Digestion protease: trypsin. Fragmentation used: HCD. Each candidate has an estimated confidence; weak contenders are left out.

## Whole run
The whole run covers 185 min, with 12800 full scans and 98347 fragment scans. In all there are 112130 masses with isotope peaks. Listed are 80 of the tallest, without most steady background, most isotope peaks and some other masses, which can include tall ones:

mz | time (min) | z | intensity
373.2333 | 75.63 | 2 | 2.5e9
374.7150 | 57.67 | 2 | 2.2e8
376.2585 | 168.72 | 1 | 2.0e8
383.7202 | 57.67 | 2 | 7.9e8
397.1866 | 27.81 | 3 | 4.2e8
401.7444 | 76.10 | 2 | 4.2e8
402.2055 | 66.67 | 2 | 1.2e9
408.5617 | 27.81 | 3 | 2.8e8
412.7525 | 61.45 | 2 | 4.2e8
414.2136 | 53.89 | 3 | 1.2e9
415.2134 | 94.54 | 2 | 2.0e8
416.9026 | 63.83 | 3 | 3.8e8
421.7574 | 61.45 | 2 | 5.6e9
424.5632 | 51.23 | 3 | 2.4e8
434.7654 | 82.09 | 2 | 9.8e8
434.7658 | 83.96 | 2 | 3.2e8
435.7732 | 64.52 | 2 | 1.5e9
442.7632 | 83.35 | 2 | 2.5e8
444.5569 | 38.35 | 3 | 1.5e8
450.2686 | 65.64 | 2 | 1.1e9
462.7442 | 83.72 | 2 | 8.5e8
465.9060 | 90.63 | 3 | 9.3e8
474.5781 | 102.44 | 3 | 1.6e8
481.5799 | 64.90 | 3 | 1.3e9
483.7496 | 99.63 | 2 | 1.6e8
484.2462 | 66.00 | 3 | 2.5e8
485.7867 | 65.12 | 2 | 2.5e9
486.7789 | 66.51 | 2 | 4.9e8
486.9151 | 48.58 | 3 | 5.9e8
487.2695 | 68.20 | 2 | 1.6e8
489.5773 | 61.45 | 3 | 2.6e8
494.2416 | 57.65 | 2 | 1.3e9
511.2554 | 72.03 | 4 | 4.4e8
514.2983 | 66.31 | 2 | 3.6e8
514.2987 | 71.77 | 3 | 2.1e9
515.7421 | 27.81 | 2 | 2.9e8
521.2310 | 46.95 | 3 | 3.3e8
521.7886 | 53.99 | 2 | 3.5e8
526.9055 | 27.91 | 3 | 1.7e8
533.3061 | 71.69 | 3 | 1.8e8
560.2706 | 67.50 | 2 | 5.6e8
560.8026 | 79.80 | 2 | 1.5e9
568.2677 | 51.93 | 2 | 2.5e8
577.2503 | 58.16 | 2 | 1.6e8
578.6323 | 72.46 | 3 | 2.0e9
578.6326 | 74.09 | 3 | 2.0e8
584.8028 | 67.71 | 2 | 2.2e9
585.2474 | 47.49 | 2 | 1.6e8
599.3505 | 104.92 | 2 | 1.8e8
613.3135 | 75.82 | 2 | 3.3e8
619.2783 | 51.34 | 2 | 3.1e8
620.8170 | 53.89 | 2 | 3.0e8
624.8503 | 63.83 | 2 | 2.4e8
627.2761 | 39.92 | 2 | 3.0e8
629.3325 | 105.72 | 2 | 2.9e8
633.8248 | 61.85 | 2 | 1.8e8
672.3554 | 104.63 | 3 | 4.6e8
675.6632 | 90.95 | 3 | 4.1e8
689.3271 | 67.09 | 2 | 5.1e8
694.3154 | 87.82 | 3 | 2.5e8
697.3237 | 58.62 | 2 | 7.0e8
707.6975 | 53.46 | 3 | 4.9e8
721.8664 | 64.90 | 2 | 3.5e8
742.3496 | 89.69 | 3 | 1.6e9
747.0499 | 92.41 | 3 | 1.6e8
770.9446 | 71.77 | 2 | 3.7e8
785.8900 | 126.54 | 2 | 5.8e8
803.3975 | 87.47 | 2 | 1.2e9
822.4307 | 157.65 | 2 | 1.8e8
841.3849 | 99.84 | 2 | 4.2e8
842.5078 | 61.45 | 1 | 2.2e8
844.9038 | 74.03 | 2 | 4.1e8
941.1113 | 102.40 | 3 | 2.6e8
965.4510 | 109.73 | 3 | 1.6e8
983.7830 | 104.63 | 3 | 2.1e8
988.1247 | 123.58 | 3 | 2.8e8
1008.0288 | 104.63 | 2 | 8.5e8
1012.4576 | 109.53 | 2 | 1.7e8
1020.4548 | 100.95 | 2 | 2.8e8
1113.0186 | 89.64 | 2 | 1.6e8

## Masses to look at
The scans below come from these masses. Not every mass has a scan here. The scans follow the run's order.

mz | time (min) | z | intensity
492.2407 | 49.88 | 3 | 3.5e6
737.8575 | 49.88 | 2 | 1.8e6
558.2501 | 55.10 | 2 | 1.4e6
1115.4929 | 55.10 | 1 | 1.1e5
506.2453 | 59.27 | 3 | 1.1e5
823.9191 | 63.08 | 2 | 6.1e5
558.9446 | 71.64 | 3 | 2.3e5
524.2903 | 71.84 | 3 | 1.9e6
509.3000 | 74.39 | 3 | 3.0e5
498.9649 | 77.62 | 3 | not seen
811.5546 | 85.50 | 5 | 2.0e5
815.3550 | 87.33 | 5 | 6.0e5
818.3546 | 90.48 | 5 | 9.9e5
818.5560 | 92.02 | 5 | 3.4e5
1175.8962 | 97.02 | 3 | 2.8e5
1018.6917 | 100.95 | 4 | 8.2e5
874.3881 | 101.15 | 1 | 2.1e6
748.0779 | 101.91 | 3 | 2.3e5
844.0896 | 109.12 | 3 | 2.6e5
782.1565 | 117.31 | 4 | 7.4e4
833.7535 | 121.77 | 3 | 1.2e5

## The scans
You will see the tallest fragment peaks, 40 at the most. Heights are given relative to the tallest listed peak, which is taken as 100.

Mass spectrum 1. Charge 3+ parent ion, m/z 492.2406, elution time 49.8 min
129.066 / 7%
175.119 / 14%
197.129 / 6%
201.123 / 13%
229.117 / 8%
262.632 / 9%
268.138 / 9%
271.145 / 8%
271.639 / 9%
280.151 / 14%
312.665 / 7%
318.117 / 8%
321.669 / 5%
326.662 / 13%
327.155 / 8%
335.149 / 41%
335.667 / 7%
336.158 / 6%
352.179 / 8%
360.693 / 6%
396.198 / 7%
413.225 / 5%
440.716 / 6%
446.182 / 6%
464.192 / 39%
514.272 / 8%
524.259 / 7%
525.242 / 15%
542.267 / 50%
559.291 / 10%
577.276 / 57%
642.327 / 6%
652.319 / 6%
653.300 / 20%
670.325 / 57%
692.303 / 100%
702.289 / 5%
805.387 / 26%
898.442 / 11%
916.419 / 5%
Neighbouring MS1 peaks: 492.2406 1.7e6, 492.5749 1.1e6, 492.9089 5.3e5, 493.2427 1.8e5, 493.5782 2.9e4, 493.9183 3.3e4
Peptide: QRQEQIDLEC[Carbamidomethyl]R
Match probability: 99%
Also possible: none
Peaks accounted for:
ion	m/z
y1	175.119
y2	335.149
y3	464.192
y4	577.276
y5	692.303
y6	805.387
b3	413.225
b4	542.267
b4 2+	271.639
b5	670.325
b5 2+	335.667
b7	898.442
y3-H2O	446.182
y7-NH3	916.419
b2-NH3	268.138
b3-NH3	396.198
b4-H2O	524.259
b4-NH3	525.242
b4-H2O 2+	262.632
b5-H2O	652.319
b5-NH3	653.300
b5-H2O 2+	326.662
b5-NH3 2+	327.155
b7-H2O 2+	440.716
a4	514.272
a5	642.327
int. ID-CO	201.123
int. ID	229.117

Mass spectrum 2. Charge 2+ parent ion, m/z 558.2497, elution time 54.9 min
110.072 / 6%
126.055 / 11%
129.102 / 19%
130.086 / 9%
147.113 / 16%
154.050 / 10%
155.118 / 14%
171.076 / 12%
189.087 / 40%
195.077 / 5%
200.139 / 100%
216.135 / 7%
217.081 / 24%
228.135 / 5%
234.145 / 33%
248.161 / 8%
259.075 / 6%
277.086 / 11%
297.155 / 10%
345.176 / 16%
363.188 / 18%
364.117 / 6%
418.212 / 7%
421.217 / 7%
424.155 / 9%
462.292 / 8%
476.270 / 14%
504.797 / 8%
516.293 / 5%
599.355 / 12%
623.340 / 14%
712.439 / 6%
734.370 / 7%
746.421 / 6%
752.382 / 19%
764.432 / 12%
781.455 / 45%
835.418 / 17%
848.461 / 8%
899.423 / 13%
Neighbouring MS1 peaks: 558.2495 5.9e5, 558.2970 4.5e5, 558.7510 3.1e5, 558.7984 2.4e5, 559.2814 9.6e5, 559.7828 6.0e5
Peptide: SEM[Oxidation]EFIESK
Match probability: 99%
Also possible: none
Peaks accounted for:
ion	m/z
y1	147.113
y2	234.145
y3	363.188
y4	476.270
y5	623.340
y6	752.382
y7	899.423
b2	217.081
b3	364.117
y1-H2O	129.102
y1-NH3	130.086
y2-H2O	216.135
y3-H2O	345.176
y6-H2O	734.370
y7-CH4SO	835.418
a2	189.087
int. M[Oxidation]EF	424.155

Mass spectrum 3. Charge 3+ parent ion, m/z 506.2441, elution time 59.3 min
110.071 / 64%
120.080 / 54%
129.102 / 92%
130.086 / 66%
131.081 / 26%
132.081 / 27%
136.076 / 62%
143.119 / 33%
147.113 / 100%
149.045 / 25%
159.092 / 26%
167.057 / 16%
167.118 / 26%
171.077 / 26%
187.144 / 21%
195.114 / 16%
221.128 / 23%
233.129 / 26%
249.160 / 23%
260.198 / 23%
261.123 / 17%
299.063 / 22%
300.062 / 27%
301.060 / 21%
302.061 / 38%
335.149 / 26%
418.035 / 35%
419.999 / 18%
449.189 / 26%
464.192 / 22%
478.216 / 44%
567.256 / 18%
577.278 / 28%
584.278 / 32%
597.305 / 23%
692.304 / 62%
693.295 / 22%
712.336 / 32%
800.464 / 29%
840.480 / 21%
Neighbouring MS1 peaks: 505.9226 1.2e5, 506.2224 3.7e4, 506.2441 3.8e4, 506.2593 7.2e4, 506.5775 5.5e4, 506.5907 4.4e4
Against scan 1, this peptide measures about 42.01 Da heavier. The peaks in common include scan 1's y2, y3, y4 and y5. Moved by the same mass: scan 1's b4 to 584.278, b5 to 712.336.
Peptide: [Acetyl]-QRQEQIDLEC[Carbamidomethyl]R
Match probability: 80%
Also possible: none of these, probability 20%
Peaks accounted for:
ion	m/z
y2	335.149
y3	464.192
y4	577.278
y5	692.304
b1	171.077
b4	584.278
b5	712.336
b4-NH3	567.256

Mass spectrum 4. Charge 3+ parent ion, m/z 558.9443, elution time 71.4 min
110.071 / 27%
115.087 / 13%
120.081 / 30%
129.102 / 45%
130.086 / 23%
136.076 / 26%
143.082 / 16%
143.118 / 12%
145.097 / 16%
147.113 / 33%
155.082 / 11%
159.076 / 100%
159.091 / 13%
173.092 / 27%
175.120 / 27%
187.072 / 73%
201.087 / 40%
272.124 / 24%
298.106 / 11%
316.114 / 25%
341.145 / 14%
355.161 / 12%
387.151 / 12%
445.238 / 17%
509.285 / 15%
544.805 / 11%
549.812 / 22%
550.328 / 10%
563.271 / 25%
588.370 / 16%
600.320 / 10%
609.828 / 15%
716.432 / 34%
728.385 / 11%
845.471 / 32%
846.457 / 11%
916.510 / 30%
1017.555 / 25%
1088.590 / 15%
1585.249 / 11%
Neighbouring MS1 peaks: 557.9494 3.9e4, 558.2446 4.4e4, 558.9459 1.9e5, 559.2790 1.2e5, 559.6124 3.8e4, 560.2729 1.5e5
Peptide: DAEAAEATAEGALKAEK
Match probability: 99%
Also possible: none
Peaks accounted for:
ion	m/z
y1	147.113
y5	588.370
y7	716.432
y8	845.471
y9	916.510
y10	1017.555
y10 2+	509.285
y11	1088.590
y11 2+	544.805
b2	187.072
b3	316.114
b4	387.151
y1-H2O	129.102
y1-NH3	130.086
y12-H2O 2+	600.320
b3-H2O	298.106
a2	159.076
int. AA-CO	115.087
int. AA	143.082
int. AT-CO	145.097
int. AT-H2O	155.082
int. AT	173.092
int. AE	201.087
int. AEA	272.124

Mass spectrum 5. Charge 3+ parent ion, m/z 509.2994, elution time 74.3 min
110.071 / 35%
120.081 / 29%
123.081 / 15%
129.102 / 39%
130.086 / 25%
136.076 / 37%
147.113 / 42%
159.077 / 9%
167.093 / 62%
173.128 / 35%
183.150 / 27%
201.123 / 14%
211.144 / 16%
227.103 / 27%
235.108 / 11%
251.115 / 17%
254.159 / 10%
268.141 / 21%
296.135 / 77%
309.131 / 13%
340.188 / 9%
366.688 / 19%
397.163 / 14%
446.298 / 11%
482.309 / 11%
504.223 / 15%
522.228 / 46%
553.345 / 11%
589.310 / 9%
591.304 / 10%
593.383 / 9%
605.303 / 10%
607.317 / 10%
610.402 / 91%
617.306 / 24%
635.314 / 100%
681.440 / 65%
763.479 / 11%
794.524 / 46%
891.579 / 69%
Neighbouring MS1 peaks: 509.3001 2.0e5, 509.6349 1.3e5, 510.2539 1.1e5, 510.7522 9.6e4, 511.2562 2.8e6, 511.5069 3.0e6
Peptide: [Carbamidomethyl]-HTPELPLAPRPLK
Match probability: 55%
Also possible: H[Carbamidomethyl]TPELPLAPRPLK, probability 20%; none of these, probability 25%
Peaks accounted for, assuming the first:
ion	m/z
y1	147.113
y5	610.402
y6	681.440
y7	794.524
y8	891.579
b2	296.135
b4	522.228
b5	635.314
b6 2+	366.688
y1-H2O	129.102
y1-NH3	130.086
b4-H2O	504.223
b5-H2O	617.306
a1	167.093
a2	268.141
a5	607.317
int. LP-CO	183.150
int. LP	211.144
int. PE	227.103
int. PR	254.159
int. PEL	340.188
immonium H	110.071

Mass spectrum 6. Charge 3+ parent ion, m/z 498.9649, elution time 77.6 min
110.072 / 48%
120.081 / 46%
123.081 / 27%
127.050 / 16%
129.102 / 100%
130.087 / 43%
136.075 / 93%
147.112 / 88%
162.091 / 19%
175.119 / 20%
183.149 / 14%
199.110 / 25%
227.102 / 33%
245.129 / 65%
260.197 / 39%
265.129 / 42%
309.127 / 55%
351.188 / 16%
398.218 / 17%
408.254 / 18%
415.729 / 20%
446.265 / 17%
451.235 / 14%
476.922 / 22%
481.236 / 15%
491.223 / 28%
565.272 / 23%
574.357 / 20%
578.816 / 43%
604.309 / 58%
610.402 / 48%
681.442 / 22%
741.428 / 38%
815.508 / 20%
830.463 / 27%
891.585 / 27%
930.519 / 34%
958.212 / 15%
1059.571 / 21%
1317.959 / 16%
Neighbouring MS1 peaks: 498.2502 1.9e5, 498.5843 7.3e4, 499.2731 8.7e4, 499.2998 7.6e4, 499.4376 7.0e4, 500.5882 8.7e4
Peptide: [Delta:H(2)C(2)]-HTPELPLAPRPLK
Match probability: 80%
Also possible: none of these, probability 20%
Peaks accounted for:
ion	m/z
y1	147.112
y2	260.197
y5	610.402
y6	681.442
y8	891.585
b2	265.129
b4	491.223
b5	604.309
b6 2+	351.188
y1-H2O	129.102
y1-NH3	130.087
immonium H	110.072

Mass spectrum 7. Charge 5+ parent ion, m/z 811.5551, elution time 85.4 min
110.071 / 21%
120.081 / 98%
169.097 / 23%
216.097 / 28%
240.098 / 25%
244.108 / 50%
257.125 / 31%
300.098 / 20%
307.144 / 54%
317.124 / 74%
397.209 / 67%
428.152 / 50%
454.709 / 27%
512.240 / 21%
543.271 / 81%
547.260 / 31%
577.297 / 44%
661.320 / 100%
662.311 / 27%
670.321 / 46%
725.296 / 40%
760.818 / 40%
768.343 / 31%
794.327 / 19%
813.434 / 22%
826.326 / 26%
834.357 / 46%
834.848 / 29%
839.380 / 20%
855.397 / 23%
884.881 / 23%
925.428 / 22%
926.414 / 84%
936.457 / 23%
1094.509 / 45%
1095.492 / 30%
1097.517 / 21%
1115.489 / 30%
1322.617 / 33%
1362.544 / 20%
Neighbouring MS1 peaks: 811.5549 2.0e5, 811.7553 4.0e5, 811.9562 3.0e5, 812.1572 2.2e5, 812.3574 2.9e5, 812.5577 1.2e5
Peptide: unknown

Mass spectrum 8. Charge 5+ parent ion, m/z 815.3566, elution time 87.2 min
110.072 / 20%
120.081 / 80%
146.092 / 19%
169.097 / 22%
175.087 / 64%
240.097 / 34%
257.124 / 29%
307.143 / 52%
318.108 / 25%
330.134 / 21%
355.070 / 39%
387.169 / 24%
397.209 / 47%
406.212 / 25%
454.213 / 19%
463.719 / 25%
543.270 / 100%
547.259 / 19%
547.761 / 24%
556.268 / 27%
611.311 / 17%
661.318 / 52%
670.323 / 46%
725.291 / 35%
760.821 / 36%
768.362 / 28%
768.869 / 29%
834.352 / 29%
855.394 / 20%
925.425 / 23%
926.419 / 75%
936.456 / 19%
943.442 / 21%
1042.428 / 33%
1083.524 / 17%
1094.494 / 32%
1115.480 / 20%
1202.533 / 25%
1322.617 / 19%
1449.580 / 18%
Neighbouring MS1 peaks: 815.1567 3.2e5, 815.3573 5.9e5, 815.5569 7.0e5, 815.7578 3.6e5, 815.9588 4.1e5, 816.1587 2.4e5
Peptide: QQFPFHSAPALDVDWQNNMTFASC[Carbamidomethyl]STDMC[Carbamidomethyl]IHVC[Carbamidomethyl]R via the M+2 peak
Match probability: 55%
Also possible: none of these, probability 45%
Peaks accounted for:
ion	m/z
b2	257.124
b8	943.442
b10 2+	556.268
b12 2+	670.323
b2-NH3	240.097
b3-NH3	387.169
b7-NH3	855.394
b8-H2O	925.425
b8-NH3	926.419
b8-NH3 2+	463.719
b10-NH3	1094.494
b10-H2O 2+	547.259
b10-NH3 2+	547.761
b12-NH3	1322.617
b12-H2O 2+	661.318
b14-H2O 2+	768.362
b14-NH3 2+	768.869
int. AP	169.097
int. PALD	397.209
immonium H	110.072
immonium F	120.081

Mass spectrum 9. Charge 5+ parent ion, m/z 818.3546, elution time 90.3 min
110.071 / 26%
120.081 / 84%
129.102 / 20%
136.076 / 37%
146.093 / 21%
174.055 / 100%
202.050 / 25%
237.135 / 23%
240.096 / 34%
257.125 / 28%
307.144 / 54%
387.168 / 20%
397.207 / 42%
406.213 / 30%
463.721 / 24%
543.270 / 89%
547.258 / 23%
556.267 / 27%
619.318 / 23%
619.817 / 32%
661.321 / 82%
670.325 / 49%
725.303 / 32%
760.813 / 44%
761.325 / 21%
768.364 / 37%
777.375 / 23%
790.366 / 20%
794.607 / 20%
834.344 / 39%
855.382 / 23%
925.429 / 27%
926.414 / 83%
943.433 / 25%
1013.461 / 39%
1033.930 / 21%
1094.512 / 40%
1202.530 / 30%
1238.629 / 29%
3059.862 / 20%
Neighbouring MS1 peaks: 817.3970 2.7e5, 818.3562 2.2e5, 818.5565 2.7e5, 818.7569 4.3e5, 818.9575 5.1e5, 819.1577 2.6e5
Peptide: QQFPFHSAPALDVDWQNNMTFASC[Carbamidomethyl]STDM[Oxidation]C[Carbamidomethyl]IHVC[Carbamidomethyl]R via the M+1 peak
Match probability: 40%
Also possible: QQFPFHSAPALDVDWQNNM[Oxidation]TFASC[Carbamidomethyl]STDMC[Carbamidomethyl]IHVC[Carbamidomethyl]R via the M+1 peak, probability 15%; none of these, probability 45%
Peaks accounted for, assuming the first:
ion	m/z
b2	257.125
b8	943.433
b10 2+	556.267
b12 2+	670.325
b14 2+	777.375
b2-NH3	240.096
b3-NH3	387.168
b7-NH3	855.382
b8-H2O	925.429
b8-NH3	926.414
b10-NH3	1094.512
b10-H2O 2+	547.258
b12-H2O 2+	661.321
b14-H2O 2+	768.364
int. HV	237.135
int. PALD	397.207
immonium H	110.071
immonium F	120.081

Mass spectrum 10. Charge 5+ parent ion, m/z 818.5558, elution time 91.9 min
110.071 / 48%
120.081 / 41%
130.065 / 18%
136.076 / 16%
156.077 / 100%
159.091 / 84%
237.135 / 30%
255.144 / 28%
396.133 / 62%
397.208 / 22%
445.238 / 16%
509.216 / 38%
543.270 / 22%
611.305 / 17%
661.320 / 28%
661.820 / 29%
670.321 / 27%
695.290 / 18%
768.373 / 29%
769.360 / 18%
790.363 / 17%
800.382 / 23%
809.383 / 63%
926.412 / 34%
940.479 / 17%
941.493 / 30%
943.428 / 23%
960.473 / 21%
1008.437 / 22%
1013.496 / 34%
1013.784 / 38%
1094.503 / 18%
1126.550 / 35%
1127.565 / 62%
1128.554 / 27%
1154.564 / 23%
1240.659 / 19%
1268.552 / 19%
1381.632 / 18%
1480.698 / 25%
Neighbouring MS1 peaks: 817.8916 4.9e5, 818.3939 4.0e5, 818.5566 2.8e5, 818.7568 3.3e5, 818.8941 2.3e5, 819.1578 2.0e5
Peptide: QQFPFHSAPALDVDWQNNMTFASC[Carbamidomethyl]STDM[Oxidation]C[Carbamidomethyl]IHVC[Carbamidomethyl]R via the M+2 peak
Match probability: 20%
Also possible: QQFPFHSAPALDVDWQNNM[Oxidation]TFASC[Carbamidomethyl]STDMC[Carbamidomethyl]IHVC[Carbamidomethyl]R via the M+2 peak, probability 5%; none of these, probability 75%
Peaks accounted for, assuming the first:
ion	m/z
b8	943.428
b12 2+	670.321
b8-NH3	926.412
b10-NH3	1094.503
b12-H2O 2+	661.320
b12-NH3 2+	661.820
b14-H2O 2+	768.373
int. PALD	397.208
int. PALDVD	611.305
immonium H	110.071
immonium F	120.081
immonium W	159.091

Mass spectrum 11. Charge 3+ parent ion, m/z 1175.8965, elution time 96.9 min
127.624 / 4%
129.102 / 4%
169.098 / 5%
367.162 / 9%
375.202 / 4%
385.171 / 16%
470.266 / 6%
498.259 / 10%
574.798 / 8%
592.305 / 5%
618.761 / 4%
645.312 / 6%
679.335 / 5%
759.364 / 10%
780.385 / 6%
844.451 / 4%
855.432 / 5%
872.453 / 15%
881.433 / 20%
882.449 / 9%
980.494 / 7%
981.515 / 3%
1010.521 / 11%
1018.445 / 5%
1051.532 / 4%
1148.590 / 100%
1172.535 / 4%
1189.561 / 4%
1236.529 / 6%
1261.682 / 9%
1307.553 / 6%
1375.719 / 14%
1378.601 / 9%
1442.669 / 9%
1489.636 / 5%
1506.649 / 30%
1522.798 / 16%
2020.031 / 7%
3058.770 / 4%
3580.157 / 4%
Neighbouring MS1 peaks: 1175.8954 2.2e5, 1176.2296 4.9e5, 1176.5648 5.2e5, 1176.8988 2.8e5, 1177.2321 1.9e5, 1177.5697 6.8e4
Peptide: KLNSSGGGDSDM[Oxidation]AAAQPGTEIFNLPAVTTSGSVSSR
Match probability: 90%
Also possible: none
Peaks accounted for:
ion	m/z
y6	592.305
y7	679.335
y8	780.385
y9	881.433
y10	980.494
y11	1051.532
y12	1148.590
y12 2+	574.798
y13	1261.682
y14	1375.719
y15	1522.798
y20	2020.031
y20 2+	1010.521
b11	1018.445
b13 2+	618.761
b14	1307.553
b15	1378.601
b16	1506.649
b24 2+	1189.561
b16-NH3	1489.636
int. PA	169.098
int. IFN	375.202
int. PGTE	385.171
int. PGTEI	498.259

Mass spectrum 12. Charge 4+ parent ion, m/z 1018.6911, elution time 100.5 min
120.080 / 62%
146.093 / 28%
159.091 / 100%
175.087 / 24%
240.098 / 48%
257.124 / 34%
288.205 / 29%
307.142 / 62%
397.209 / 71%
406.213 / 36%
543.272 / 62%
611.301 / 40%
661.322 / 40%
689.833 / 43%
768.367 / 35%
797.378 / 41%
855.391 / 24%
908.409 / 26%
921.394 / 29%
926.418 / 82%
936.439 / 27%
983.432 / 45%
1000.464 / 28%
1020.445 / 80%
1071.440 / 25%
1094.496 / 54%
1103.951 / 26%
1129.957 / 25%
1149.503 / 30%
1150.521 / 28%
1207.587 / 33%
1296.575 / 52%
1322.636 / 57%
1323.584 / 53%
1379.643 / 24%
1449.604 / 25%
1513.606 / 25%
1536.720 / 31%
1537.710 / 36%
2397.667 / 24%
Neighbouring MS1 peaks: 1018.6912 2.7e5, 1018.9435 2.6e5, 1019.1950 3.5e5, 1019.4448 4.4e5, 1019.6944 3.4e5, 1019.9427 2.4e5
Peptide: QQFPFHSAPALDVDWQNNMTFASC[Carbamidomethyl]STDMC[Carbamidomethyl]IHVC[Carbamidomethyl]R via the M+1 peak
Match probability: 20%
Also possible: QQFPFHSAPALDVDWQN[Deamidated]NMTFASC[Carbamidomethyl]STDMC[Carbamidomethyl]IHVC[Carbamidomethyl]R, probability 15%; QQFPFHSAPALDVDWQNN[Deamidated]MTFASC[Carbamidomethyl]STDMC[Carbamidomethyl]IHVC[Carbamidomethyl]R, probability 15%; none of these, probability 50%
Peaks accounted for, assuming the first:
ion	m/z
b2	257.124
b2-NH3	240.098
b7-NH3	855.391
b8-NH3	926.418
b10-NH3	1094.496
b11-NH3	1207.587
b12-NH3	1322.636
b12-H2O 2+	661.322
b14-NH3	1536.720
b14-H2O 2+	768.367
int. PALD	397.209
int. PALDVD	611.301
immonium F	120.080
immonium W	159.091

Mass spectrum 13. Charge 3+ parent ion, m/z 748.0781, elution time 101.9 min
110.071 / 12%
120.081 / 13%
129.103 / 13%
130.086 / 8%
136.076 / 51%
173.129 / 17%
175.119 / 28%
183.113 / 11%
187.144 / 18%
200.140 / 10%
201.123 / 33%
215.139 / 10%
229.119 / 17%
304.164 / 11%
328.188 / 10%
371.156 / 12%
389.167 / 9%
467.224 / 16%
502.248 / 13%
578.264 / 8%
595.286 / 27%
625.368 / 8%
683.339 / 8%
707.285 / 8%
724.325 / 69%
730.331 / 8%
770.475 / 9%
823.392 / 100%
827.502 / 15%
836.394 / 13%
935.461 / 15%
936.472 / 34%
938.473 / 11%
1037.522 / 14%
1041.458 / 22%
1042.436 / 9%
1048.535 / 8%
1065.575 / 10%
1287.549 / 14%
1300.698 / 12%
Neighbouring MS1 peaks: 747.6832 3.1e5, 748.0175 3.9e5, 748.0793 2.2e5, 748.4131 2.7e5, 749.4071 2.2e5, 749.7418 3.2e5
Peptide: ISDSVLVDIK[Carbamidomethyl]DTEPLIQTAK
Match probability: 20%
Also possible: ISDSVLVDIKDTE[Carbamidomethyl]PLIQTAK, probability 5%; ISDSVLVDIKD[Carbamidomethyl]TEPLIQTAK, probability 5%; none of these, probability 70%
Peaks accounted for, assuming the first:
ion	m/z
y7	770.475
y11	1300.698
b2	201.123
b5	502.248
y1-H2O	129.103
y1-NH3	130.086
y2-H2O	200.140
b2-H2O	183.113
a2	173.129

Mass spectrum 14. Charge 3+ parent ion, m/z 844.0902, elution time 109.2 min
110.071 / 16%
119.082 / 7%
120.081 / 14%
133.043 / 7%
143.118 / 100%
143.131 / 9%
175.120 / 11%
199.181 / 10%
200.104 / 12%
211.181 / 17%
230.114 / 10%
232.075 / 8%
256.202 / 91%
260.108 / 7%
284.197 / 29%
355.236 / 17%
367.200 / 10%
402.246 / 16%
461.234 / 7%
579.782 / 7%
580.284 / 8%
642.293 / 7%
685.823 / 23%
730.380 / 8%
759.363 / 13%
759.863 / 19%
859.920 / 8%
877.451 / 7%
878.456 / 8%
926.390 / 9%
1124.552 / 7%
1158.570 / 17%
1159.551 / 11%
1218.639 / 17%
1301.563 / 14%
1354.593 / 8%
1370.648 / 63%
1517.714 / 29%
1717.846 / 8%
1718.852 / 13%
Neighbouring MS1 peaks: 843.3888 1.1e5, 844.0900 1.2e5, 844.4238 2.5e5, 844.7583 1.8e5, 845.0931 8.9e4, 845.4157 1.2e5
Peptide: [Carbamidomethyl]-LIAQAC[Carbamidomethyl]VSIFPDSGHFNVDNIR
Match probability: 40%
Also possible: none of these, probability 60%
Peaks accounted for:
ion	m/z
y1	175.120
y3	402.246
y6	730.380
y7	877.451
y10	1158.570
y10 2+	579.782
y12	1370.648
y12 2+	685.823
y13	1517.714
y13 2+	759.363
y15	1717.846
b2	284.197
b3	355.236
a1	143.118
a2	256.202
int. AQ	200.104
int. AC[Carbamidomethyl]	232.075
int. C[Carbamidomethyl]V	260.108
immonium H	110.071
immonium F	120.081
immonium C(cam)	133.043
y10 2+ 13C	580.284
y13 2+ 13C	759.863
y15 13C	1718.852

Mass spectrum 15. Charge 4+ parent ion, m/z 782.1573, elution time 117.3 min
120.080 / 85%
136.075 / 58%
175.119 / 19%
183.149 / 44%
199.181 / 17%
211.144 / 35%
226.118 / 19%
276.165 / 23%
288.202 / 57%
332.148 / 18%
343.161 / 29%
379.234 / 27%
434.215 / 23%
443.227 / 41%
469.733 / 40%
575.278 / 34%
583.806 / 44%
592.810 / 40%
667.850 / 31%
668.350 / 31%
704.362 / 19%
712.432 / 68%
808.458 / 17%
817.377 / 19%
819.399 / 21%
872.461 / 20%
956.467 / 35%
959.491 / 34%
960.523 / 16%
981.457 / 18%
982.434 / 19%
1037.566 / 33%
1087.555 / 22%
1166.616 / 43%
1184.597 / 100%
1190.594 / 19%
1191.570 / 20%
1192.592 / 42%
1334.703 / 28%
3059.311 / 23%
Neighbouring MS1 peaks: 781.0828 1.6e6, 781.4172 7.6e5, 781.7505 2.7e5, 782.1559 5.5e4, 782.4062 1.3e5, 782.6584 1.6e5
Peptide: [Carbamidomethyl]-HHPQQLSAPLPAPLYSFPGASC[Carbamidomethyl]PVLDLR
Match probability: 30%
Also possible: HH[Carbamidomethyl]PQQLSAPLPAPLYSFPGASC[Carbamidomethyl]PVLDLR, probability 5%; none of these, probability 65%
Peaks accounted for, assuming the first:
ion	m/z
y1	175.119
y2	288.202
y6	712.432
y7	872.461
y8	959.491
y10	1087.555
y11	1184.597
y11 2+	592.810
b2	332.148
b5 2+	343.161
b7 2+	443.227
b8	956.467
b10	1166.616
b10 2+	583.806
b12	1334.703
b12 2+	667.850
b7-H2O 2+	434.215
b8-H2O 2+	469.733
int. PL-CO	183.149
int. PL	211.144
int. PQ	226.118
int. APLP	379.234
immonium F	120.080
immonium Y	136.075
b12 2+ 13C	668.350

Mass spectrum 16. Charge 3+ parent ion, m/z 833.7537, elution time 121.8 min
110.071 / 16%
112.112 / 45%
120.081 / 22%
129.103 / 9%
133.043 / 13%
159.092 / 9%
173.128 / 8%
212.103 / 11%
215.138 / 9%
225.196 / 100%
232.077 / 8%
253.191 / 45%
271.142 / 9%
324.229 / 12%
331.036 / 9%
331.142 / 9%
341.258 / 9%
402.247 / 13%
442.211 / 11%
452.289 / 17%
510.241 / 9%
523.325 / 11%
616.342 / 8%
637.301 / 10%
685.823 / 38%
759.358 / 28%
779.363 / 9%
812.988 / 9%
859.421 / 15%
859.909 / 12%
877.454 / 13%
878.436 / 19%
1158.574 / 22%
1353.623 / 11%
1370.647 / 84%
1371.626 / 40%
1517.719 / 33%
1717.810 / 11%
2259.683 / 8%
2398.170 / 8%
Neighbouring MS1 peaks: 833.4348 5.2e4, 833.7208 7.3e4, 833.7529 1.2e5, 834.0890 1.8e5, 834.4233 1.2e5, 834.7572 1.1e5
Peptide: [Delta:H(2)C(2)]-LIAQAC[Carbamidomethyl]VSIFPDSGHFNVDNIR
Match probability: 85%
Also possible: none of these, probability 15%
Peaks accounted for:
ion	m/z
y3	402.247
y5	616.342
y7	877.454
y10	1158.574
y11 2+	637.301
y12	1370.647
y12 2+	685.823
y13	1517.719
y13 2+	759.358
y15 2+	859.421
b2	253.191
b3	324.229
b4	452.289
b5	523.325
y12-NH3	1353.623
a1	112.112
a2	225.196
int. AC[Carbamidomethyl]	232.077
int. AQA	271.142
int. AC[Carbamidomethyl]V	331.142
immonium H	110.071
immonium F	120.081
immonium C(cam)	133.043

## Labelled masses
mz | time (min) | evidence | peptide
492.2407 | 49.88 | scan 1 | QRQEQIDLEC[Carbamidomethyl]R
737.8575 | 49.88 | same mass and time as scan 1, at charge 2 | QRQEQIDLEC[Carbamidomethyl]R
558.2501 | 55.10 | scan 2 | SEM[Oxidation]EFIESK
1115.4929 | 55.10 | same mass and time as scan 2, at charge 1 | SEM[Oxidation]EFIESK
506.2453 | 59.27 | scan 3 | [Acetyl]-QRQEQIDLEC[Carbamidomethyl]R (uncertain)
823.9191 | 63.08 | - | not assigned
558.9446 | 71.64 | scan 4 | DAEAAEATAEGALKAEK
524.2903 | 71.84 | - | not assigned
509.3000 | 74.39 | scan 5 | [Carbamidomethyl]-HTPELPLAPRPLK (uncertain)
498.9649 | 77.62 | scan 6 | [Delta:H(2)C(2)]-HTPELPLAPRPLK (uncertain)
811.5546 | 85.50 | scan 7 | not assigned
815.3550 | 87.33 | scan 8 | QQFPFHSAPALDVDWQNNMTFASC[Carbamidomethyl]STDMC[Carbamidomethyl]IHVC[Carbamidomethyl]R via the M+2 peak (uncertain)
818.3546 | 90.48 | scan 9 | QQFPFHSAPALDVDWQNNMTFASC[Carbamidomethyl]STDM[Oxidation]C[Carbamidomethyl]IHVC[Carbamidomethyl]R via the M+1 peak (only a guess)
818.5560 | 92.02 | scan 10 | QQFPFHSAPALDVDWQNNMTFASC[Carbamidomethyl]STDM[Oxidation]C[Carbamidomethyl]IHVC[Carbamidomethyl]R via the M+2 peak (only a guess)
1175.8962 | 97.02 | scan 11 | KLNSSGGGDSDM[Oxidation]AAAQPGTEIFNLPAVTTSGSVSSR
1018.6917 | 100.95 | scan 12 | QQFPFHSAPALDVDWQNNMTFASC[Carbamidomethyl]STDMC[Carbamidomethyl]IHVC[Carbamidomethyl]R via the M+1 peak (only a guess)
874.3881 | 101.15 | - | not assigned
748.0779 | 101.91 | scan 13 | ISDSVLVDIK[Carbamidomethyl]DTEPLIQTAK (only a guess)
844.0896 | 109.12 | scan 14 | [Carbamidomethyl]-LIAQAC[Carbamidomethyl]VSIFPDSGHFNVDNIR (only a guess)
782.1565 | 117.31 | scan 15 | [Carbamidomethyl]-HHPQQLSAPLPAPLYSFPGASC[Carbamidomethyl]PVLDLR (only a guess)
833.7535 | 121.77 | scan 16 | [Delta:H(2)C(2)]-LIAQAC[Carbamidomethyl]VSIFPDSGHFNVDNIR